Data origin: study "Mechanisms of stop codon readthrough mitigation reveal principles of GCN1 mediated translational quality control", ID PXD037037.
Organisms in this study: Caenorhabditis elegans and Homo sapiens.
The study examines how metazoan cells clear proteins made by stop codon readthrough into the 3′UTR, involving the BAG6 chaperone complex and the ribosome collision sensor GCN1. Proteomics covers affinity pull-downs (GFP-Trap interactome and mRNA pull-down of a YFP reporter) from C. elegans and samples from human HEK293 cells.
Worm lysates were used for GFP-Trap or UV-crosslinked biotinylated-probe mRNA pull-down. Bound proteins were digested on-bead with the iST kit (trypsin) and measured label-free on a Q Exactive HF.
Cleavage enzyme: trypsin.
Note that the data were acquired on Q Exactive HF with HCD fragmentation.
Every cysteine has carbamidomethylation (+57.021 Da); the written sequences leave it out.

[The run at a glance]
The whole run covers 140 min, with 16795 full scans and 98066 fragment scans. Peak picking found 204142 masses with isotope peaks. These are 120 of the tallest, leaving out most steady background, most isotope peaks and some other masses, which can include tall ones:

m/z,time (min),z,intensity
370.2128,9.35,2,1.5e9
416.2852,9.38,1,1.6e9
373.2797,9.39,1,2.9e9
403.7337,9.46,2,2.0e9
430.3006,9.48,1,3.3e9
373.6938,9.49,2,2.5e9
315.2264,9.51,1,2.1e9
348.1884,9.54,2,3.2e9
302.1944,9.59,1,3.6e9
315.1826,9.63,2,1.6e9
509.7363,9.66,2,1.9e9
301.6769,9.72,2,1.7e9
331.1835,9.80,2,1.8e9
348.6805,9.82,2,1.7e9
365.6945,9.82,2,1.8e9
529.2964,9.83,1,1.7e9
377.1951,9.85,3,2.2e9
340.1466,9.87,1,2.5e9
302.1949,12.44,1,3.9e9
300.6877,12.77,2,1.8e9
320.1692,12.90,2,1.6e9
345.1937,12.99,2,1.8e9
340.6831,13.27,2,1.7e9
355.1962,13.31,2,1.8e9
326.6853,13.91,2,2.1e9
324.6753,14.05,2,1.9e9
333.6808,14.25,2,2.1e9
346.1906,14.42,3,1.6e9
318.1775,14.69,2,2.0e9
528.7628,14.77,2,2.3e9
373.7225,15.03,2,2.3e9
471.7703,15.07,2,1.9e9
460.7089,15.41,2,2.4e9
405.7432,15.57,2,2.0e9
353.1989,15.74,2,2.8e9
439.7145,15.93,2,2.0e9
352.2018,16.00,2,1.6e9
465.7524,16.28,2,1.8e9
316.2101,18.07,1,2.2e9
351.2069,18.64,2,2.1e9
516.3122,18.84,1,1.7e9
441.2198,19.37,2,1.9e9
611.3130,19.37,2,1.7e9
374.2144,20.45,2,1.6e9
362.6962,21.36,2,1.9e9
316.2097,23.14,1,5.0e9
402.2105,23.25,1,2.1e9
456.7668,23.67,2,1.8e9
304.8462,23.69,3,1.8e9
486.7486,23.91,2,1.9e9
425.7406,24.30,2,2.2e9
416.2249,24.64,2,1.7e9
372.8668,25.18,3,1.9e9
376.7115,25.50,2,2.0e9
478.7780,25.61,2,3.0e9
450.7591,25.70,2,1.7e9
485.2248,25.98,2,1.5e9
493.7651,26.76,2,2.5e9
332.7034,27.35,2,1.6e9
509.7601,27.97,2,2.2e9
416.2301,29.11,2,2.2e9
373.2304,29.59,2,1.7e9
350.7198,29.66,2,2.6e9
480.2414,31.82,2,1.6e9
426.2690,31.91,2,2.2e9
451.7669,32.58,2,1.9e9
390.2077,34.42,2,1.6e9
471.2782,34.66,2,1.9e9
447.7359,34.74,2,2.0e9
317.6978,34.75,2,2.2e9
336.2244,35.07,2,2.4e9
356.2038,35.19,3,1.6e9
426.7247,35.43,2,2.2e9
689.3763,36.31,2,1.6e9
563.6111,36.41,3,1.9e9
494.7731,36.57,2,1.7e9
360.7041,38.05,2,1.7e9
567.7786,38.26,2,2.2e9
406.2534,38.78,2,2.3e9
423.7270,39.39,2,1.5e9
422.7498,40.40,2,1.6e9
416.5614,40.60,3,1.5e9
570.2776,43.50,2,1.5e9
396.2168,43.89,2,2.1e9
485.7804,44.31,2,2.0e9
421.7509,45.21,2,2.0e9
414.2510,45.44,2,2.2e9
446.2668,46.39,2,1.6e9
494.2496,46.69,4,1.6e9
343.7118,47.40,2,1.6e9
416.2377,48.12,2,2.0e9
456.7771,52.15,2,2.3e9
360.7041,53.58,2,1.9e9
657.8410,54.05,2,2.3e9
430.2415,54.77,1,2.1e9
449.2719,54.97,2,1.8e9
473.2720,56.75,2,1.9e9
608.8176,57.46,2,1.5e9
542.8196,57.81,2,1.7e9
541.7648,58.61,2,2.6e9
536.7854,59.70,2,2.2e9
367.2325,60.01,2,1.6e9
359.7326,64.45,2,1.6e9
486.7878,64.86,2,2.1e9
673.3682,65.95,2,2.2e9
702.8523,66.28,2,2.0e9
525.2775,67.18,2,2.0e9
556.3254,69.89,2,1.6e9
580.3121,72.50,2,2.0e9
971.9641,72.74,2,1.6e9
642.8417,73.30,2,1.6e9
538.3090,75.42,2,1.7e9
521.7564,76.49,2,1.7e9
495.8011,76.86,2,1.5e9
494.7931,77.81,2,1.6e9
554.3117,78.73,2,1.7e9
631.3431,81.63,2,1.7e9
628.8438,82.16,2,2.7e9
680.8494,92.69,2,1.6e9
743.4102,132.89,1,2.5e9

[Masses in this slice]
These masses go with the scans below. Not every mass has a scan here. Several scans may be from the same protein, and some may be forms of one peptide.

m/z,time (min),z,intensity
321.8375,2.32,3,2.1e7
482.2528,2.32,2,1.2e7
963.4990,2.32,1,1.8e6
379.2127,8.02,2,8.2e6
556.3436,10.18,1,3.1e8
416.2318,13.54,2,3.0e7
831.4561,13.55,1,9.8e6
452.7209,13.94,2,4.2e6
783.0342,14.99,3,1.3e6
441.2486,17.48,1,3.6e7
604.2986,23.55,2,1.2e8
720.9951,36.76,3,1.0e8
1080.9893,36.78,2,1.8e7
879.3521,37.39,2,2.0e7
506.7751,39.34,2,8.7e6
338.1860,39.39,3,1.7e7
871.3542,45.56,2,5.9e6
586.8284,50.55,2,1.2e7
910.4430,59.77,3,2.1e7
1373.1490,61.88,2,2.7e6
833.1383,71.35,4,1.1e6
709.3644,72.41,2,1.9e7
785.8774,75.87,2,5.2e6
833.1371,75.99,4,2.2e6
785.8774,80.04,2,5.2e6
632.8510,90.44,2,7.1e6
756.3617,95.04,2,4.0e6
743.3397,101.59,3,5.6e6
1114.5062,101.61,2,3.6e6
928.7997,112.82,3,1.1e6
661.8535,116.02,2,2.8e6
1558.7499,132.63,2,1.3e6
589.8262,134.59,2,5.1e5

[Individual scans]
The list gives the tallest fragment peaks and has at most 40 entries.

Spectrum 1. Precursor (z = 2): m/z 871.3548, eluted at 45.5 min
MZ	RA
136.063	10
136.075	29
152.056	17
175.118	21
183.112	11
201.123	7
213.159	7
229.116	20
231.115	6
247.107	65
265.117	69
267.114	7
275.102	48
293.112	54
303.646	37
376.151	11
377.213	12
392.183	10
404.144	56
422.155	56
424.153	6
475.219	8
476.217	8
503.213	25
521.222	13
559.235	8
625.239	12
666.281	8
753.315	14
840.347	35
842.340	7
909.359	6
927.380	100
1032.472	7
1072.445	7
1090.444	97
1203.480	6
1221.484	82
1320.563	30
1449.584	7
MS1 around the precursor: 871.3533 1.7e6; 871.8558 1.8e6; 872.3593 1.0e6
Proposed sequence: EYEVMYSSSCETTR
P(correct): 99%
Source protein: La-related protein 4 (LARP4, Q71RC2, Homo sapiens)
Identified fragments: 136.075 [immonium Y] | 175.118 [y1] | 201.123 [internal EV-28] | 229.116 [internal EV] | 231.115 [internal VM] | 265.117 [a2] | 275.102 [b2-18] | 293.112 [b2] | 377.213 [y3] | 392.183 [internal YEV] | 404.144 [b3-18] | 422.155 [b3] | 503.213 [b4-18] | 521.222 [b4] | 666.281 [y5] | 753.315 [y6] | 840.347 [y7] | 927.380 [y8] | 1090.444 [y9] | 1203.480 [y10-18] | 1221.484 [y10] | 1449.584 [y12]

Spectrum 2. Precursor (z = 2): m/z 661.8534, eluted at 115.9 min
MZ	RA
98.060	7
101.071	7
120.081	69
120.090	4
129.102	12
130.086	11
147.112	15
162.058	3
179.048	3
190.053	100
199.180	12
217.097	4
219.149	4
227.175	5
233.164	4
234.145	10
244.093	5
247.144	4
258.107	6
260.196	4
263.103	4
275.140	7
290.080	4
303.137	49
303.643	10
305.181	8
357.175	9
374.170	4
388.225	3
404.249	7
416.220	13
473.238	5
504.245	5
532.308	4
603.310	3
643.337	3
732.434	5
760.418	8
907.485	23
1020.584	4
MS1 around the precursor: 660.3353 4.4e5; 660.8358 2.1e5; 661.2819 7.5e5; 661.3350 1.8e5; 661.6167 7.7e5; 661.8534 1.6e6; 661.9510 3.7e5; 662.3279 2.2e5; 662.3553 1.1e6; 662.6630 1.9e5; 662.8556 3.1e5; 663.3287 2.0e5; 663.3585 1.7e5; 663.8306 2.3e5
Proposed sequence: [Acetyl]-M[Oxidation]LLFVEQVASK
P(correct): 99%
Source protein: La-related protein 4 (LARP4, Q71RC2, Homo sapiens)
Identified fragments: 101.071 [immonium Q] | 120.081 [immonium F] | 129.102 [y1-18] | 130.086 [y1-17] | 147.112 [y1] | 162.058 [a1] | 190.053 [b1] | 199.180 [internal LL-28] | 219.149 [internal FV-28] | 227.175 [internal LL] | 234.145 [y2] | 247.144 [internal FV] | 258.107 [internal EQ] | 275.140 [a2] | 303.137 [b2] | 305.181 [y3] | 357.175 [internal VEQ] | 388.225 [a3] | 404.249 [y4] | 416.220 [b3] | 504.245 [internal FVEQ] | 532.308 [y5] | 643.337 [y6-18] | 760.418 [y7] | 907.485 [y8]

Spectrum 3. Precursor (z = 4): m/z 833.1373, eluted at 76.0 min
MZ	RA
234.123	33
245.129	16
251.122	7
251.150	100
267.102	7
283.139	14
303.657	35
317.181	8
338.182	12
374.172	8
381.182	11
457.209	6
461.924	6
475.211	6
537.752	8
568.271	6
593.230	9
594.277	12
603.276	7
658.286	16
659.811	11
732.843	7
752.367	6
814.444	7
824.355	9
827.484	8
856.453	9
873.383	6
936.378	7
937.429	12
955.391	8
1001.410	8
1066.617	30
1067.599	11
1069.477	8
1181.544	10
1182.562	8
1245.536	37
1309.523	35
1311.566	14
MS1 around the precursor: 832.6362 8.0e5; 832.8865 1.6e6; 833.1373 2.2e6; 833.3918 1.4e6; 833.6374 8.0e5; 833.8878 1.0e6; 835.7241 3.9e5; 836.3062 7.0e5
Proposed sequence: IHSVDQGAEHMLILSSDGKPFEYDNYSM[Oxidation]K as its M+2 isotope
P(correct): 90%
Source protein: E3 ISG15--protein ligase HERC5 (HERC5, Q9UII4, Homo sapiens)
Identified fragments: 245.129 [internal PF] | 251.150 [b2] | 317.181 [y3-64] | 338.182 [b3] | 374.172 [internal PFE] | 381.182 [y3] | 537.752 [b10^2] | 594.277 [b11-18^2] | 603.276 [b11^2] | 658.286 [y5] | 659.811 [b12^2] | 936.378 [y7] | 937.429 [b9] | 1245.536 [y10-64] | 1309.523 [y10]

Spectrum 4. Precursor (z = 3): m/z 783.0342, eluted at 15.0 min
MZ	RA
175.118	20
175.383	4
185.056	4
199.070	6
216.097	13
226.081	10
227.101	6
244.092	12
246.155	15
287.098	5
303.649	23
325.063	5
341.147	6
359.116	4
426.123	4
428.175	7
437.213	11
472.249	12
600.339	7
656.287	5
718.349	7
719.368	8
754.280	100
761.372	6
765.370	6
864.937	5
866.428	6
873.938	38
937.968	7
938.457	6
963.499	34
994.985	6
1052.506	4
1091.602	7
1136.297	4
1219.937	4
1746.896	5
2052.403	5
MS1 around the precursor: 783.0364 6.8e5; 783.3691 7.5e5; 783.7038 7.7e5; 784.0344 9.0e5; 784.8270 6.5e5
Proposed sequence: NEDNGAPENSVEKPHEKPEAR
P(correct): 99%
Source protein: La-related protein 4 (LARP4, Q71RC2, Homo sapiens)
Identified fragments: 175.118 [y1] | 216.097 [a2] | 226.081 [b2-18] | 227.101 [internal PE] | 244.092 [b2] | 246.155 [y2] | 287.098 [internal DNG] | 341.147 [internal PEN] | 359.116 [b3] | 428.175 [internal PENS] | 472.249 [y4] | 600.339 [y5] | 656.287 [internal PENSVE] | 718.349 [internal PHEKPE] | 864.937 [y15-18^2] | 873.938 [y15^2] | 937.968 [y17^2] | 963.499 [y8] | 994.985 [y18^2] | 1052.506 [y19^2] | 1091.602 [y9]

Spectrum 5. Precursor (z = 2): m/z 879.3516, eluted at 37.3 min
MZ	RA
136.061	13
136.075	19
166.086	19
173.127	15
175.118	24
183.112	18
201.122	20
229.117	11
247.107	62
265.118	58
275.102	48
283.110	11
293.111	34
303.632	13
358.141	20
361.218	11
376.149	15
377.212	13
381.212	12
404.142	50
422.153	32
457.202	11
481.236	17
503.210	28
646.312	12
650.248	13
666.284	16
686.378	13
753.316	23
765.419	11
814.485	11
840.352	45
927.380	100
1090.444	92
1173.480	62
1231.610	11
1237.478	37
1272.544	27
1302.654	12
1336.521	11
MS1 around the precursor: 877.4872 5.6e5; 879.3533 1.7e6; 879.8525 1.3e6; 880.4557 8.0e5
Compared with scan 1, this peptide measures about 15.99 Da heavier. Recurring here: scan 1's b3, y1, y3, y5, y6, y7, y8 and y9. Shifted by that mass: scan 1's y10 to 1237.478.
Proposed sequence: EYEVM[Oxidation]YSSSCETTR
P(correct): 99%
Source protein: La-related protein 4 (LARP4, Q71RC2, Homo sapiens)
Identified fragments: 136.075 [immonium Y] | 175.118 [y1] | 201.122 [internal EV-28] | 229.117 [internal EV] | 265.118 [a2] | 275.102 [b2-18] | 293.111 [b2] | 377.212 [y3] | 404.142 [b3-18] | 422.153 [b3] | 503.210 [b4-18] | 650.248 [b5-18] | 666.284 [y5] | 753.316 [y6] | 840.352 [y7] | 927.380 [y8] | 1090.444 [y9] | 1173.480 [y10-64] | 1237.478 [y10] | 1272.544 [y11-64]

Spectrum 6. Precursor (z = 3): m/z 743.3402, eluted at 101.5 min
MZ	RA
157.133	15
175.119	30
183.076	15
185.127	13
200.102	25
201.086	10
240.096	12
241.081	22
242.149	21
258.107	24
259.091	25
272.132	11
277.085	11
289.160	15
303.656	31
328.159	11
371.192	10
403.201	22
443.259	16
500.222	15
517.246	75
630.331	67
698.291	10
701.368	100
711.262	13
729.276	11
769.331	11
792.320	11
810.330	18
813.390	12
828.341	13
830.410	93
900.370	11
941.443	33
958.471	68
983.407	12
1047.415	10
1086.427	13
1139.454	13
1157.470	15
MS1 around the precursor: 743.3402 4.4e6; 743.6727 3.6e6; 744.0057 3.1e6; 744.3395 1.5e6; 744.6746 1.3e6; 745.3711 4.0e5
Proposed sequence: YSTM[Oxidation]ETVEEALQEAINNNR
P(correct): 99%
Source protein: E3 ISG15--protein ligase HERC5 (HERC5, Q9UII4, Homo sapiens)
Identified fragments: 157.133 [internal AL-28] | 175.119 [y1] | 183.076 [internal EA-18] | 185.127 [internal AL] | 201.086 [internal EA] | 240.096 [internal QE-18] | 241.081 [internal EE-18] | 242.149 [internal LQ] | 258.107 [internal QE] | 259.091 [internal EE] | 272.132 [y2-17] | 277.085 [internal M[Oxidation]E] | 289.160 [y2] | 371.192 [internal LQE] | 403.201 [y3] | 500.222 [y4-17] | 517.246 [y4] | 630.331 [y5] | 701.368 [y6] | 711.262 [b6-18] | 729.276 [b6] | 810.330 [b7-18] | 813.390 [y7-17] | 828.341 [b7] | 830.410 [y7] | 941.443 [y8-17] | 958.471 [y8] | 1086.427 [b9] | 1139.454 [b10-18] | 1157.470 [b10]

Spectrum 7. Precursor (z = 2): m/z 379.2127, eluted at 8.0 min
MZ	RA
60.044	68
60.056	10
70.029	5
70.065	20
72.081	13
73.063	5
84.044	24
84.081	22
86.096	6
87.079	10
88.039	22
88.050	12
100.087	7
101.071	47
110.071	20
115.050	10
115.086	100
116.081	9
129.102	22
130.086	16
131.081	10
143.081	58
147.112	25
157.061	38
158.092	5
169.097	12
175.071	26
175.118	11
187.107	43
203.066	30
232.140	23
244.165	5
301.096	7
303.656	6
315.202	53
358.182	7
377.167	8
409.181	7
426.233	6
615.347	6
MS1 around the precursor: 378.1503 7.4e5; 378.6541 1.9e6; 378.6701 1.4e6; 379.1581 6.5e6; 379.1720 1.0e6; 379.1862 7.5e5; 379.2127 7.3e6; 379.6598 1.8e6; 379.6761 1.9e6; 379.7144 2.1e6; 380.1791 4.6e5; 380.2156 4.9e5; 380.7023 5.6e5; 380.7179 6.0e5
Proposed sequence: AAATQPAK
P(correct): 80%
Source protein: E3 ISG15--protein ligase HERC5 (HERC5, Q9UII4, Homo sapiens), if the peptide is right
Identified fragments: 70.065 [immonium P] | 84.044 [immonium Q-17] | 84.081 [immonium K-17] | 101.071 [immonium Q] | 115.086 [a2] | 129.102 [y1-18] | 130.086 [y1-17] | 143.081 [b2] | 147.112 [y1] | 315.202 [y3] | 426.233 [y4-17] | 615.347 [y6]

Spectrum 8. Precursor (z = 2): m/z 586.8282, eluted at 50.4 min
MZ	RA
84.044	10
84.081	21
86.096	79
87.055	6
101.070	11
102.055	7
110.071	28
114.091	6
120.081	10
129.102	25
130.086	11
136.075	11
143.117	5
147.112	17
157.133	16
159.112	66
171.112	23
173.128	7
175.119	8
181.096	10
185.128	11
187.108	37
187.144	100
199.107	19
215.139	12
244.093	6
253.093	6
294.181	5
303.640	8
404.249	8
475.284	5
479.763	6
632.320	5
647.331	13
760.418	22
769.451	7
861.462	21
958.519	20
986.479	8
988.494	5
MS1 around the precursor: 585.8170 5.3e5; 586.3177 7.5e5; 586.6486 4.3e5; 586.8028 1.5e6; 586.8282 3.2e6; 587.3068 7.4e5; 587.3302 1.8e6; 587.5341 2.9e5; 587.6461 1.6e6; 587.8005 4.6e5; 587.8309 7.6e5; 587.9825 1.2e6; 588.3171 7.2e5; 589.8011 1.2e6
Proposed sequence: TIPTLNEGTVK
P(correct): 99%
Source protein: E3 ISG15--protein ligase HERC5 (HERC5, Q9UII4, Homo sapiens)
Identified fragments: 84.044 [immonium E-18] | 84.081 [immonium K-17] | 86.096 [immonium L/I] | 87.055 [immonium N] | 102.055 [immonium E] | 129.102 [y1-18] | 130.086 [y1-17] | 147.112 [y1] | 171.112 [internal PT-28] | 181.096 [internal PT-18] | 187.144 [a2] | 199.107 [internal PT] | 215.139 [b2] | 244.093 [internal NE] | 294.181 [b3-18] | 404.249 [y4] | 479.763 [y9^2] | 647.331 [y6] | 760.418 [y7] | 861.462 [y8] | 958.519 [y9]

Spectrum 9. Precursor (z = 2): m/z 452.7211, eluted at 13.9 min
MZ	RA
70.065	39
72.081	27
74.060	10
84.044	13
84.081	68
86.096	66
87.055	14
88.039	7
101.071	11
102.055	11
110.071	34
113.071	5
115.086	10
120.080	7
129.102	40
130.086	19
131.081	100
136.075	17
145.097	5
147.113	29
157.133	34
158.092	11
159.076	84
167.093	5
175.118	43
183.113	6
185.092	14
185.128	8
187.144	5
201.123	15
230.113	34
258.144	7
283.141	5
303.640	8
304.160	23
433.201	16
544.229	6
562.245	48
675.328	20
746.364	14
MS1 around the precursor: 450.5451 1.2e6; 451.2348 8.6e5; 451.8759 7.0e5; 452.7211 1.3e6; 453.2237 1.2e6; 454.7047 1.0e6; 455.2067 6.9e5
Proposed sequence: SAAIEEER
P(correct): 99%
Source protein: E3 ISG15--protein ligase HERC5 (HERC5, Q9UII4, Homo sapiens)
Identified fragments: 84.044 [immonium E-18] | 86.096 [immonium L/I] | 102.055 [immonium E] | 131.081 [a2] | 157.133 [internal AI-28] | 158.092 [y1-17] | 159.076 [b2] | 175.118 [y1] | 185.128 [internal AI] | 230.113 [b3] | 304.160 [y2] | 433.201 [y3] | 544.229 [y4-18] | 562.245 [y4] | 675.328 [y5] | 746.364 [y6]

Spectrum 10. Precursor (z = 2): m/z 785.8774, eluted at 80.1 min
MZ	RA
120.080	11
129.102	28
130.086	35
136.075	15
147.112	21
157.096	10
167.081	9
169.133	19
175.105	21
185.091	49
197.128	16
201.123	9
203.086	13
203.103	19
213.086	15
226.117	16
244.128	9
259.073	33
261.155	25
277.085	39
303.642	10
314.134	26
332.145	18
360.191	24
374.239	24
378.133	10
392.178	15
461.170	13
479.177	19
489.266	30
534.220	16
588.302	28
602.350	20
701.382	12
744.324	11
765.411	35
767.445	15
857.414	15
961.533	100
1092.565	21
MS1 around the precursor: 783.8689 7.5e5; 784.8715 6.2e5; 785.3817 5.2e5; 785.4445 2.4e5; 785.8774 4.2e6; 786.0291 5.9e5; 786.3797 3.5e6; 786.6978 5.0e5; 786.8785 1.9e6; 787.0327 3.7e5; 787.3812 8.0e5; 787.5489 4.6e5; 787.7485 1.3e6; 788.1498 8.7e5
Proposed sequence: TTEM[Oxidation]MPVYLDLNK
P(correct): 99%
Source protein: E3 ISG15--protein ligase HERC5 (HERC5, Q9UII4, Homo sapiens)
Identified fragments: 129.102 [y1-18] | 130.086 [y1-17] | 136.075 [immonium Y] | 147.112 [y1] | 169.133 [internal PV-28] | 175.105 [a2] | 185.091 [b2-18] | 197.128 [internal PV] | 203.103 [b2] | 244.128 [y2-17] | 259.073 [internal EM[Oxidation]-18] | 261.155 [y2] | 277.085 [internal EM[Oxidation]] | 314.134 [b3-18] | 332.145 [b3] | 360.191 [internal PVY] | 374.239 [y3] | 378.133 [internal TEM[Oxidation]] | 392.178 [internal YLD] | 461.170 [b4-18] | 479.177 [b4] | 489.266 [y4] | 588.302 [internal PVYLD] | 602.350 [y5] | 701.382 [internal PVYLDL] | 765.411 [y6] | 961.533 [y8] | 1092.565 [y9]

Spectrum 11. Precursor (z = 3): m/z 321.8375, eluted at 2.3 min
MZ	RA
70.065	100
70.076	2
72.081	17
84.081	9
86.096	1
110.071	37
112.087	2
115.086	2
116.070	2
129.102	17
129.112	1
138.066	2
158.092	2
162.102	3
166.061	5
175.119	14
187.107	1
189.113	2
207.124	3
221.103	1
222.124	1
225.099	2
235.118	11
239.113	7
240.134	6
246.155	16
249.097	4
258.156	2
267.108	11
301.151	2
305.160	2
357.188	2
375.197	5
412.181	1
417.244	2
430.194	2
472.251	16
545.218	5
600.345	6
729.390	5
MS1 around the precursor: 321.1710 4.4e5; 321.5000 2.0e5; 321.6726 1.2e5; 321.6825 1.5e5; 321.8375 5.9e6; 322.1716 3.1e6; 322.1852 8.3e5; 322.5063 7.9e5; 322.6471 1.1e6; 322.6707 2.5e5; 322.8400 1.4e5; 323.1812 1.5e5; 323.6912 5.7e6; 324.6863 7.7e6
Compared with scan 4, this peptide measures about 1383.59 Da lighter. The peaks in common include scan 4's y1, y2, y4 and y5.
Proposed sequence: PHEKPEAR
P(correct): 99%
Source protein: La-related protein 4 (LARP4, Q71RC2, Homo sapiens)
Identified fragments: 70.065 [immonium P] | 84.081 [immonium K-17] | 110.071 [immonium H] | 112.087 [immonium R-17] | 129.112 [immonium R] | 158.092 [y1-17] | 175.119 [y1] | 207.124 [a2] | 235.118 [b2] | 239.113 [internal HE-28] | 246.155 [y2] | 249.097 [internal HE-18] | 267.108 [internal HE] | 357.188 [y3-18] | 375.197 [y3] | 472.251 [y4] | 600.345 [y5] | 729.390 [y6]

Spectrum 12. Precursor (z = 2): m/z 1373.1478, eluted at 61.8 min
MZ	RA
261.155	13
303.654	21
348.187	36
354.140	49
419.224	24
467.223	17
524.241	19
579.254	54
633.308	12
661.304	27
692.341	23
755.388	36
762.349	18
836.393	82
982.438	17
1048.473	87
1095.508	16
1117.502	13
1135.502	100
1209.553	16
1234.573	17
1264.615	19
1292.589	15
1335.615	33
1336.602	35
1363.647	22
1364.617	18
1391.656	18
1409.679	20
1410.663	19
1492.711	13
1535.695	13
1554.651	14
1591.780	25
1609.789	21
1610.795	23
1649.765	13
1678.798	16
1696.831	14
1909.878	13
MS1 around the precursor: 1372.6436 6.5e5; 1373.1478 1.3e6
Proposed sequence: TNH[Oxidation]IGHTGYVNTVTVSPDGSLCASGGK
P(correct): 20%
Next best: TNHIGH[Oxidation]TGYVNTVTVSPDGSLCASGGK (confidence 15%)
Source protein: Small ribosomal subunit protein RACK1 (rack-1, Q21215, Caenorhabditis elegans), if the peptide is right
Identified fragments for the first candidate: 261.155 [y3] | 348.187 [y4] | 419.224 [y5] | 579.254 [y6] | 692.341 [y7] | 762.349 [y8-17] | 836.393 [y9] | 1048.473 [y11] | 1095.508 [y22-17^2] | 1117.502 [y12-18] | 1135.502 [y12] | 1234.573 [y13] | 1335.615 [y14] | 1364.617 [p-17^2] | 1410.663 [b13] | 1610.795 [b15] | 1649.765 [y17] | 1909.878 [b18]

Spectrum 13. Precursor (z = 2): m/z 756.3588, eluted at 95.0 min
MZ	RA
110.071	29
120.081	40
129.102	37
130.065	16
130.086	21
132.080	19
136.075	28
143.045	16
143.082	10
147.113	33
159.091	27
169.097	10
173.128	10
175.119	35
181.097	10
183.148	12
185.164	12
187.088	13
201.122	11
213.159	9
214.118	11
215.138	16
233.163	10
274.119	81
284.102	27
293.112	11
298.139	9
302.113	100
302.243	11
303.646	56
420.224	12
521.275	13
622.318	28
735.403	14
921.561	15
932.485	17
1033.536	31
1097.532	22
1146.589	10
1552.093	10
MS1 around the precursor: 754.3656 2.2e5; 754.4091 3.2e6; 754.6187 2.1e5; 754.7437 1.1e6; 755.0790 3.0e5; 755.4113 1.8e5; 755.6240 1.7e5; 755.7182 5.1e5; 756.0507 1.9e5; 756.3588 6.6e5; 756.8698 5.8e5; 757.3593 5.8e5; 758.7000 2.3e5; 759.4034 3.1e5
Proposed sequence: DWITNM[Oxidation]ITTCLK
P(correct): 90%
Source protein: E3 ISG15--protein ligase HERC5 (HERC5, Q9UII4, Homo sapiens)
Identified fragments: 129.102 [y1-18] | 130.086 [y1-17] | 147.113 [y1] | 159.091 [immonium W] | 215.138 [internal IT] | 274.119 [a2] | 284.102 [b2-18] | 302.113 [b2] | 420.224 [y3] | 521.275 [y4] | 622.318 [y5] | 735.403 [y6] | 932.485 [y8-64] | 1033.536 [y9-64] | 1097.532 [y9]

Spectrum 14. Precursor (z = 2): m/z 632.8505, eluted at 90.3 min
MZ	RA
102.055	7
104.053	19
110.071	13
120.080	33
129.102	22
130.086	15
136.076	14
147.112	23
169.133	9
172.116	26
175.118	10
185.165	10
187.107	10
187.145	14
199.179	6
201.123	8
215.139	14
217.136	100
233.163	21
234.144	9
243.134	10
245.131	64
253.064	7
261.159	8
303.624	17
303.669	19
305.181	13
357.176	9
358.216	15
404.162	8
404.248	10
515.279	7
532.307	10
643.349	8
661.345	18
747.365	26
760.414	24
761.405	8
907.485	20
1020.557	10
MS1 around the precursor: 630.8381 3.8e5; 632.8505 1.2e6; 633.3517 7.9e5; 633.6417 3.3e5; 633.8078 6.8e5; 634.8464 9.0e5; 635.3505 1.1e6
Relative to scan 2, the neutral mass is about 58.01 Da lighter. Shared peaks include that scan's y1, y2, y3, y4, y5, y7 and y8. Shifted by that mass: scan 2's b2 to 245.131, b3 to 358.216.
Proposed sequence: MLLFVEQVASK
P(correct): 99%
Source protein: La-related protein 4 (LARP4, Q71RC2, Homo sapiens)
Identified fragments: 102.055 [immonium E] | 104.053 [immonium M] | 120.080 [immonium F] | 129.102 [y1-18] | 130.086 [y1-17] | 147.112 [y1] | 217.136 [a2] | 233.163 [internal LF-28] | 234.144 [y2] | 245.131 [b2] | 261.159 [internal LF] | 305.181 [y3] | 357.176 [internal VEQ] | 358.216 [b3] | 404.248 [y4] | 515.279 [y5-17] | 532.307 [y5] | 661.345 [y6] | 760.414 [y7] | 907.485 [y8]

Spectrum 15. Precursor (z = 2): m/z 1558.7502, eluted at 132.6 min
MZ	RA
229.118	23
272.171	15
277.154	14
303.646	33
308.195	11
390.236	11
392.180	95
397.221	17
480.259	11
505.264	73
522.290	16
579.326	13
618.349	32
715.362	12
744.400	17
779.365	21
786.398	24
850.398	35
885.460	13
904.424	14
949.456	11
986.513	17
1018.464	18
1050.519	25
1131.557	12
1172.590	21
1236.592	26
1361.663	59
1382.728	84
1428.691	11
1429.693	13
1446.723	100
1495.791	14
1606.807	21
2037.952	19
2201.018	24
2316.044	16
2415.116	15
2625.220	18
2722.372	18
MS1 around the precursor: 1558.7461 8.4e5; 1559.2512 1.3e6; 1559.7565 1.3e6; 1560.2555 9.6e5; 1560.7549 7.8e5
Proposed sequence: DLYLISQMDSDQFIPIWTVANM[Oxidation]EEIK as its M+1 isotope
P(correct): 85%
Source protein: La-related protein 4 (LARP4, Q71RC2, Homo sapiens)
Identified fragments: 229.118 [b2] | 277.154 [internal LY] | 390.236 [internal LYL] | 392.180 [b3] | 397.221 [internal PIW] | 505.264 [b4] | 618.349 [b5] | 715.362 [y6-64] | 779.365 [y6] | 786.398 [y7-64] | 850.398 [y7] | 885.460 [y8-64] | 949.456 [y8] | 986.513 [y9-64] | 1050.519 [y9] | 1172.590 [y10-64] | 1236.592 [y10] | 1382.728 [y12-64] | 1429.693 [y12-17] | 1446.723 [y12]

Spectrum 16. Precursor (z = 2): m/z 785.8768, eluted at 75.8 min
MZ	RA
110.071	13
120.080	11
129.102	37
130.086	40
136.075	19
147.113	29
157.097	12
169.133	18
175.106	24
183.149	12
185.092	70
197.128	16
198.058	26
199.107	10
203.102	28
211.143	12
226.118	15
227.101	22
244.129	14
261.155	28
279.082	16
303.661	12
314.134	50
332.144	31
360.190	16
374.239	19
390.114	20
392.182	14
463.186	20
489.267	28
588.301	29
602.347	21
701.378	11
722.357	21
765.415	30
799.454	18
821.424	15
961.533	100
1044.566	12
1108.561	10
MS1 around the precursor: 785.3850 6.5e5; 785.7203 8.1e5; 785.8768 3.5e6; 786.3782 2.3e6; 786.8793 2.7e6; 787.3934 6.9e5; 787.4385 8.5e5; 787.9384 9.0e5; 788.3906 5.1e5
Same precursor as scan 10, but 4 min earlier. A modification may sit on another residue here, which would move the fragments between the two sites. The peaks in common include that scan's b3, y1, y2, y3, y4, y5, y6 and y8.
Proposed sequence: TTEMM[Oxidation]PVYLDLNK
P(correct): 99%
Source protein: E3 ISG15--protein ligase HERC5 (HERC5, Q9UII4, Homo sapiens)
Identified fragments: 129.102 [y1-18] | 130.086 [y1-17] | 136.075 [immonium Y] | 147.113 [y1] | 169.133 [internal PV-28] | 175.106 [a2] | 185.092 [b2-18] | 197.128 [internal PV] | 203.102 [b2] | 244.129 [y2-17] | 261.155 [y2] | 279.082 [internal MM[Oxidation]] | 314.134 [b3-18] | 332.144 [b3] | 360.190 [internal PVY] | 374.239 [y3] | 392.182 [internal YLD] | 463.186 [b4] | 489.267 [y4] | 588.301 [internal PVYLD] | 602.347 [y5] | 765.415 [y6] | 961.533 [y8] | 1044.566 [y9-64] | 1108.561 [y9]

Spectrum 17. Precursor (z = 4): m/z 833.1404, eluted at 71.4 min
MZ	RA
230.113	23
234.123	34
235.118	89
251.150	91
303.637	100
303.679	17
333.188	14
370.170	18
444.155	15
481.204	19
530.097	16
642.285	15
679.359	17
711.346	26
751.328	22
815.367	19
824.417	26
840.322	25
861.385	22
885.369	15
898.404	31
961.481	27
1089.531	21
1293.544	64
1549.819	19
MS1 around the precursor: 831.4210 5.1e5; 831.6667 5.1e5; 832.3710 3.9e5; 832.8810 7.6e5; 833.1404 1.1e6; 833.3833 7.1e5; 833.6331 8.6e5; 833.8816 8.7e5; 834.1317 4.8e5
Proposed sequence: IHSVDQGAEHM[Oxidation]LILSSDGKPFEYDNYSMK as its M+2 isotope
P(correct): 60%
Source protein: E3 ISG15--protein ligase HERC5 (HERC5, Q9UII4, Homo sapiens), if the peptide is right
Identified fragments: 251.150 [b2] | 642.285 [y5] | 711.346 [b20^3] | 824.417 [b15^2] | 1293.544 [y10]

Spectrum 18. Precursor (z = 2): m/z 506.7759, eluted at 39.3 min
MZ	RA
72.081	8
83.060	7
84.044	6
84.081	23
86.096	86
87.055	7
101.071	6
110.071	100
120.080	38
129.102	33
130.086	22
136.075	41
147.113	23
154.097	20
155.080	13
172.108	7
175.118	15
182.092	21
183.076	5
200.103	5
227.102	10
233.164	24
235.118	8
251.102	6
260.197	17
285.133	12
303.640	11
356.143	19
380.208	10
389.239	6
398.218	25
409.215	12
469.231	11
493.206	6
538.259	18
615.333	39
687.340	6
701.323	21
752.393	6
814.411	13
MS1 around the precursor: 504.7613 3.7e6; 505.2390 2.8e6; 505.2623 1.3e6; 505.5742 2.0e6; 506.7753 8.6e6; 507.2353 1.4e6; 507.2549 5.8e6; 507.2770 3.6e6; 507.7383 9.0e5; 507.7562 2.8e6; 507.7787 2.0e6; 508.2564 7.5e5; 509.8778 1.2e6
Proposed sequence: LFHPEELK
P(correct): 99%
Source protein: E3 ISG15--protein ligase HERC5 (HERC5, Q9UII4, Homo sapiens)
Identified fragments: 84.044 [immonium E-18] | 84.081 [immonium K-17] | 86.096 [immonium L/I] | 110.071 [immonium H] | 120.080 [immonium F] | 129.102 [y1-18] | 130.086 [y1-17] | 147.113 [y1] | 227.102 [internal PE] | 233.164 [a2] | 235.118 [internal HP] | 260.197 [y2] | 285.133 [internal FH] | 356.143 [internal PEE] | 380.208 [b3-18] | 389.239 [y3] | 398.218 [b3] | 469.231 [internal PEEL] | 493.206 [internal HPEE] | 615.333 [y5] | 752.393 [y6]
Probably co-isolated: QALYEYAR/2 at m/z 507.26, with 175.118 [y1] | 200.103 [b2] | 409.215 [y3] | 538.259 [y4] | 701.323 [y5] | 814.411 [y6]

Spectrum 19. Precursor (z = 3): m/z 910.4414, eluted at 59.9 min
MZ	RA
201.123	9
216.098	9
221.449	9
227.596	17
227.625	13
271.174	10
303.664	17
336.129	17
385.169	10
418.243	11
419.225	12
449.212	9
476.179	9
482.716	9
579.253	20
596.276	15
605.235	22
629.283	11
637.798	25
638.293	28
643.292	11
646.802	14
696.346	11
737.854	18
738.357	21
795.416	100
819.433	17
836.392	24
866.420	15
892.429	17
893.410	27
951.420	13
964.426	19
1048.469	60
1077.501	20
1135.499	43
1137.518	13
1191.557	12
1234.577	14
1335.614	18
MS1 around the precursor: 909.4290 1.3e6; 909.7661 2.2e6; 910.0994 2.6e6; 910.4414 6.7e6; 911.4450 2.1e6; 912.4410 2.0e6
Proposed sequence: TNHIGHTGYVNTVTVSPDGSLCASGGK
P(correct): 90%
Source protein: Small ribosomal subunit protein RACK1 (rack-1, Q21215, Caenorhabditis elegans)
Identified fragments: 216.098 [b2] | 336.129 [b3-17] | 419.225 [y5] | 449.212 [b4-17] | 482.716 [b9-17^2] | 579.253 [y6] | 643.292 [b6-17] | 836.392 [y9] | 866.420 [y18-17^2] | 951.420 [y10] | 964.426 [b9-17] | 1048.469 [y11] | 1135.499 [y12] | 1191.557 [b23^2] | 1234.577 [y13] | 1335.614 [y14]

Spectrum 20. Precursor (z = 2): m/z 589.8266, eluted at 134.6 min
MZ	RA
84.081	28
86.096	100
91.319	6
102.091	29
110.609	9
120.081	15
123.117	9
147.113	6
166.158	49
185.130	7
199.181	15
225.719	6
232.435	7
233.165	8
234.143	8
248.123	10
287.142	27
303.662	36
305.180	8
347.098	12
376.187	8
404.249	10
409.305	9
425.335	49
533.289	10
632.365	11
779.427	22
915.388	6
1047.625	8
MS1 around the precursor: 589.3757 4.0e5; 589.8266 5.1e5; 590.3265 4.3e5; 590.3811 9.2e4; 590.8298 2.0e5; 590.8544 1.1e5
Proposed sequence: [Acetyl]-MLLFVEVASK
P(correct): 99%
Source protein: a variant or close relative of La-related protein 4 (LARP4, Q71RC2, Homo sapiens)
Identified fragments: 84.081 [immonium K-17] | 86.096 [immonium L/I] | 120.081 [immonium F] | 147.113 [y1] | 234.143 [y2] | 287.142 [b2] | 305.180 [y3] | 376.187 [internal FVE] | 404.249 [y4] | 533.289 [y5] | 632.365 [y6] | 779.427 [y7]

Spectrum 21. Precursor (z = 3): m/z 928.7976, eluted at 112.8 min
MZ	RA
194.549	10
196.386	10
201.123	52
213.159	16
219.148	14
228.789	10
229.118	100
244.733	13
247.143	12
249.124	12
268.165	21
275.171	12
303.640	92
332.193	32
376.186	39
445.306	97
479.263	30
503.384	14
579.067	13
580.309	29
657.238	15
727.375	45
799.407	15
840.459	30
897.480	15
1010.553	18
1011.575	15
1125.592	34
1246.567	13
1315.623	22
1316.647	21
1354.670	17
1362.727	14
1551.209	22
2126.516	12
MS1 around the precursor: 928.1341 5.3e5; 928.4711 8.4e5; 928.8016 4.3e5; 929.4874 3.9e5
Proposed sequence: VEFVACGGSHSALLTQDGLLFTFGAGK as its M+2 isotope
P(correct): 85%
Source protein: E3 ISG15--protein ligase HERC5 (HERC5, Q9UII4, Homo sapiens)
Identified fragments: 201.123 [a2] | 219.148 [internal FV-28] | 229.118 [b2] | 247.143 [internal FV] | 249.124 [internal FT] | 275.171 [y3] | 332.193 [y4] | 376.186 [b3] | 479.263 [y5] | 580.309 [y6] | 727.375 [y7] | 840.459 [y8] | 1125.592 [y11]

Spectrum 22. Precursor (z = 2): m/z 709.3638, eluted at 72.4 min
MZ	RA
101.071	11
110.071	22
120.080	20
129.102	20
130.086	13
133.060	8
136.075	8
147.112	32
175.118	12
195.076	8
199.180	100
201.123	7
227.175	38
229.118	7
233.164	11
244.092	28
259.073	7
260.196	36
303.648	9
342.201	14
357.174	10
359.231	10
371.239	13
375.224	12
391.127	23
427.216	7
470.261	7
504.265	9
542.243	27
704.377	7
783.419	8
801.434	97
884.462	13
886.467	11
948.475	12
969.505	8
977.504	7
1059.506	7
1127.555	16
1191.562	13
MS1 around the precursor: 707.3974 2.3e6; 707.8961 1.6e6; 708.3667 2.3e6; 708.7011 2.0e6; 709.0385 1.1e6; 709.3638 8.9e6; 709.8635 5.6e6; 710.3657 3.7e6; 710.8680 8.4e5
Proposed sequence: LLDQM[Oxidation]PSLEDLK
P(correct): 99%
Source protein: E3 ISG15--protein ligase HERC5 (HERC5, Q9UII4, Homo sapiens)
Identified fragments: 101.071 [immonium Q] | 129.102 [y1-18] | 130.086 [y1-17] | 147.112 [y1] | 199.180 [a2] | 201.123 [internal SL] | 227.175 [b2] | 229.118 [internal LD] | 244.092 [internal DQ] | 260.196 [y2] | 342.201 [b3] | 357.174 [internal LDQ] | 375.224 [y3] | 391.127 [internal DQM[Oxidation]] | 427.216 [internal PSLE] | 470.261 [b4] | 504.265 [y4] | 542.243 [internal PSLED] | 704.377 [y6] | 783.419 [y7-18] | 801.434 [y7] | 948.475 [y8] | 1059.506 [y9-17] | 1127.555 [y10-64] | 1191.562 [y10]

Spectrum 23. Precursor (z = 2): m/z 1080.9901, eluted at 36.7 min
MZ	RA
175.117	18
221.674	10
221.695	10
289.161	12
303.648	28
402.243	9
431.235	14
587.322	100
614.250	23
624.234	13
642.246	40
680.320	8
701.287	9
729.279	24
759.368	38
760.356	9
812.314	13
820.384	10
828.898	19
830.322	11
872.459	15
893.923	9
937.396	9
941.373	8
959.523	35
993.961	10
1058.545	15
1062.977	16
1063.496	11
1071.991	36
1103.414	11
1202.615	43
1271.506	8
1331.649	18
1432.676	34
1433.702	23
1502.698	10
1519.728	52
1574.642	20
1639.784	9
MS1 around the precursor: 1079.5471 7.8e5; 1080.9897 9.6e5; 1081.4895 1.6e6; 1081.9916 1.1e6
Proposed sequence: SSGGSEHSTEGSVSLGDGQLNR
P(correct): 99%
Source protein: La-related protein 4 (LARP4, Q71RC2, Homo sapiens)
Identified fragments: 175.117 [y1] | 289.161 [y2] | 402.243 [y3] | 587.322 [y5] | 614.250 [a7] | 624.234 [b7-18] | 642.246 [b7] | 729.279 [b8] | 759.368 [y7] | 760.356 [y15^2] | 812.314 [b9-18] | 820.384 [y16-17^2] | 828.898 [y16^2] | 830.322 [b9] | 872.459 [y8] | 993.961 [y20^2] | 1058.545 [y10] | 1071.991 [p-18^2] | 1103.414 [b12] | 1202.615 [y12] | 1271.506 [b14-18] | 1331.649 [y13] | 1432.676 [y14] | 1502.698 [y15-17] | 1519.728 [y15] | 1574.642 [b17] | 1639.784 [y16-17]

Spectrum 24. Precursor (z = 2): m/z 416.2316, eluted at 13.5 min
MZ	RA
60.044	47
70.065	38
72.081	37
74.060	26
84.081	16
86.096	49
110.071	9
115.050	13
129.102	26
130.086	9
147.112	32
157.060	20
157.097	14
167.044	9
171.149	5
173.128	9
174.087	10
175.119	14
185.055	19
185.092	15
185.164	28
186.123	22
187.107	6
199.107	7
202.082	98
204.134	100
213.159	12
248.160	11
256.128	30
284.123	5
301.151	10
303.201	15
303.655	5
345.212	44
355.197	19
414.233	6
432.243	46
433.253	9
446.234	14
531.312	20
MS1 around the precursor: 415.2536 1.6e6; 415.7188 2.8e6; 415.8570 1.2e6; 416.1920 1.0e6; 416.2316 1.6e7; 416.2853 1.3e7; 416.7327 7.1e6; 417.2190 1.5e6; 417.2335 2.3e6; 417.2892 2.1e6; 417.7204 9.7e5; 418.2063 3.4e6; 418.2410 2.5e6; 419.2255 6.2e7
Proposed sequence: SNVVSPTK
P(correct): 99%
Source protein: La-related protein 4 (LARP4, Q71RC2, Homo sapiens)
Identified fragments: 60.044 [a1] | 70.065 [immonium P] | 72.081 [immonium V] | 74.060 [immonium T] | 84.081 [immonium K-17] | 129.102 [y1-18] | 130.086 [y1-17] | 147.112 [y1] | 157.097 [internal SP-28] | 174.087 [a2] | 185.055 [b2-17] | 185.092 [internal SP] | 187.107 [internal VS] | 199.107 [internal PT] | 202.082 [b2] | 248.160 [y2] | 284.123 [b3-17] | 301.151 [b3] | 345.212 [y3] | 414.233 [y4-18] | 432.243 [y4] | 531.312 [y5]

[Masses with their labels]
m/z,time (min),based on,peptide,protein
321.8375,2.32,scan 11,PHEKPEAR,LARP4
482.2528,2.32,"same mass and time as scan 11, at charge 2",PHEKPEAR,LARP4
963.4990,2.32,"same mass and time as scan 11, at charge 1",PHEKPEAR,LARP4
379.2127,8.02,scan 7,AAATQPAK (uncertain),"HERC5, if the peptide is right"
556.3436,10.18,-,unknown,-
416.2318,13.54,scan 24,SNVVSPTK,LARP4
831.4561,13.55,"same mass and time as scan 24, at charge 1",SNVVSPTK,LARP4
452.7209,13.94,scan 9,SAAIEEER,HERC5
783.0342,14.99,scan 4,NEDNGAPENSVEKPHEKPEAR,LARP4
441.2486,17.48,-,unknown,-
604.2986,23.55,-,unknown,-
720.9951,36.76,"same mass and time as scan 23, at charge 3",SSGGSEHSTEGSVSLGDGQLNR,LARP4
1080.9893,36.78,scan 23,SSGGSEHSTEGSVSLGDGQLNR,LARP4
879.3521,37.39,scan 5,EYEVM[Oxidation]YSSSCETTR,LARP4
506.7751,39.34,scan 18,LFHPEELK,HERC5
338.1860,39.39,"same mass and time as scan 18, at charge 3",LFHPEELK,HERC5
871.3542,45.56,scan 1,EYEVMYSSSCETTR,LARP4
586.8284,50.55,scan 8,TIPTLNEGTVK,HERC5
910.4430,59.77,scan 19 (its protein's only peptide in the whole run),TNHIGHTGYVNTVTVSPDGSLCASGGK,rack-1 (rests on one peptide)
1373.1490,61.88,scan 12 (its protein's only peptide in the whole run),TNH[Oxidation]IGHTGYVNTVTVSPDGSLCASGGK (only a guess),"rack-1, if the peptide is right (rests on one peptide)"
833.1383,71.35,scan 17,IHSVDQGAEHM[Oxidation]LILSSDGKPFEYDNYSMK as its M+2 isotope (uncertain),"HERC5, if the peptide is right"
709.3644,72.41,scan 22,LLDQM[Oxidation]PSLEDLK,HERC5
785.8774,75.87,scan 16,TTEMM[Oxidation]PVYLDLNK,HERC5
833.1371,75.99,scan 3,IHSVDQGAEHMLILSSDGKPFEYDNYSM[Oxidation]K as its M+2 isotope,HERC5
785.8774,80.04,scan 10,TTEM[Oxidation]MPVYLDLNK,HERC5
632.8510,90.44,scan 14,MLLFVEQVASK,LARP4
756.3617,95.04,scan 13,DWITNM[Oxidation]ITTCLK,HERC5
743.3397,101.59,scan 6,YSTM[Oxidation]ETVEEALQEAINNNR,HERC5
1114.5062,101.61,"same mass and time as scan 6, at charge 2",YSTM[Oxidation]ETVEEALQEAINNNR,HERC5
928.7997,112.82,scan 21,VEFVACGGSHSALLTQDGLLFTFGAGK as its M+2 isotope,HERC5
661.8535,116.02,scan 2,[Acetyl]-M[Oxidation]LLFVEQVASK,LARP4
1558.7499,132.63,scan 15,DLYLISQMDSDQFIPIWTVANM[Oxidation]EEIK as its M+1 isotope,LARP4
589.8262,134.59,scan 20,[Acetyl]-MLLFVEVASK,a variant or close relative of LARP4

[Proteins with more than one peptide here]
- Scans 1, 2, 4, 5, 11, 14, 15, 20, 23 and 24: 8 peptides of La-related protein 4 (LARP4, Q71RC2, Homo sapiens) or of its close relatives.
- Scans 3, 6, 8, 9, 10, 13, 16, 18, 21 and 22: 9 peptides of E3 ISG15--protein ligase HERC5 (HERC5, Q9UII4, Homo sapiens). These scans cover residues 99-127, 245-271, 387-397, 435-447, 459-470, 664-671, 796-807, 899-906 and 1003-1021 of its 1024 residues. Scans 7 and 17 may belong here too.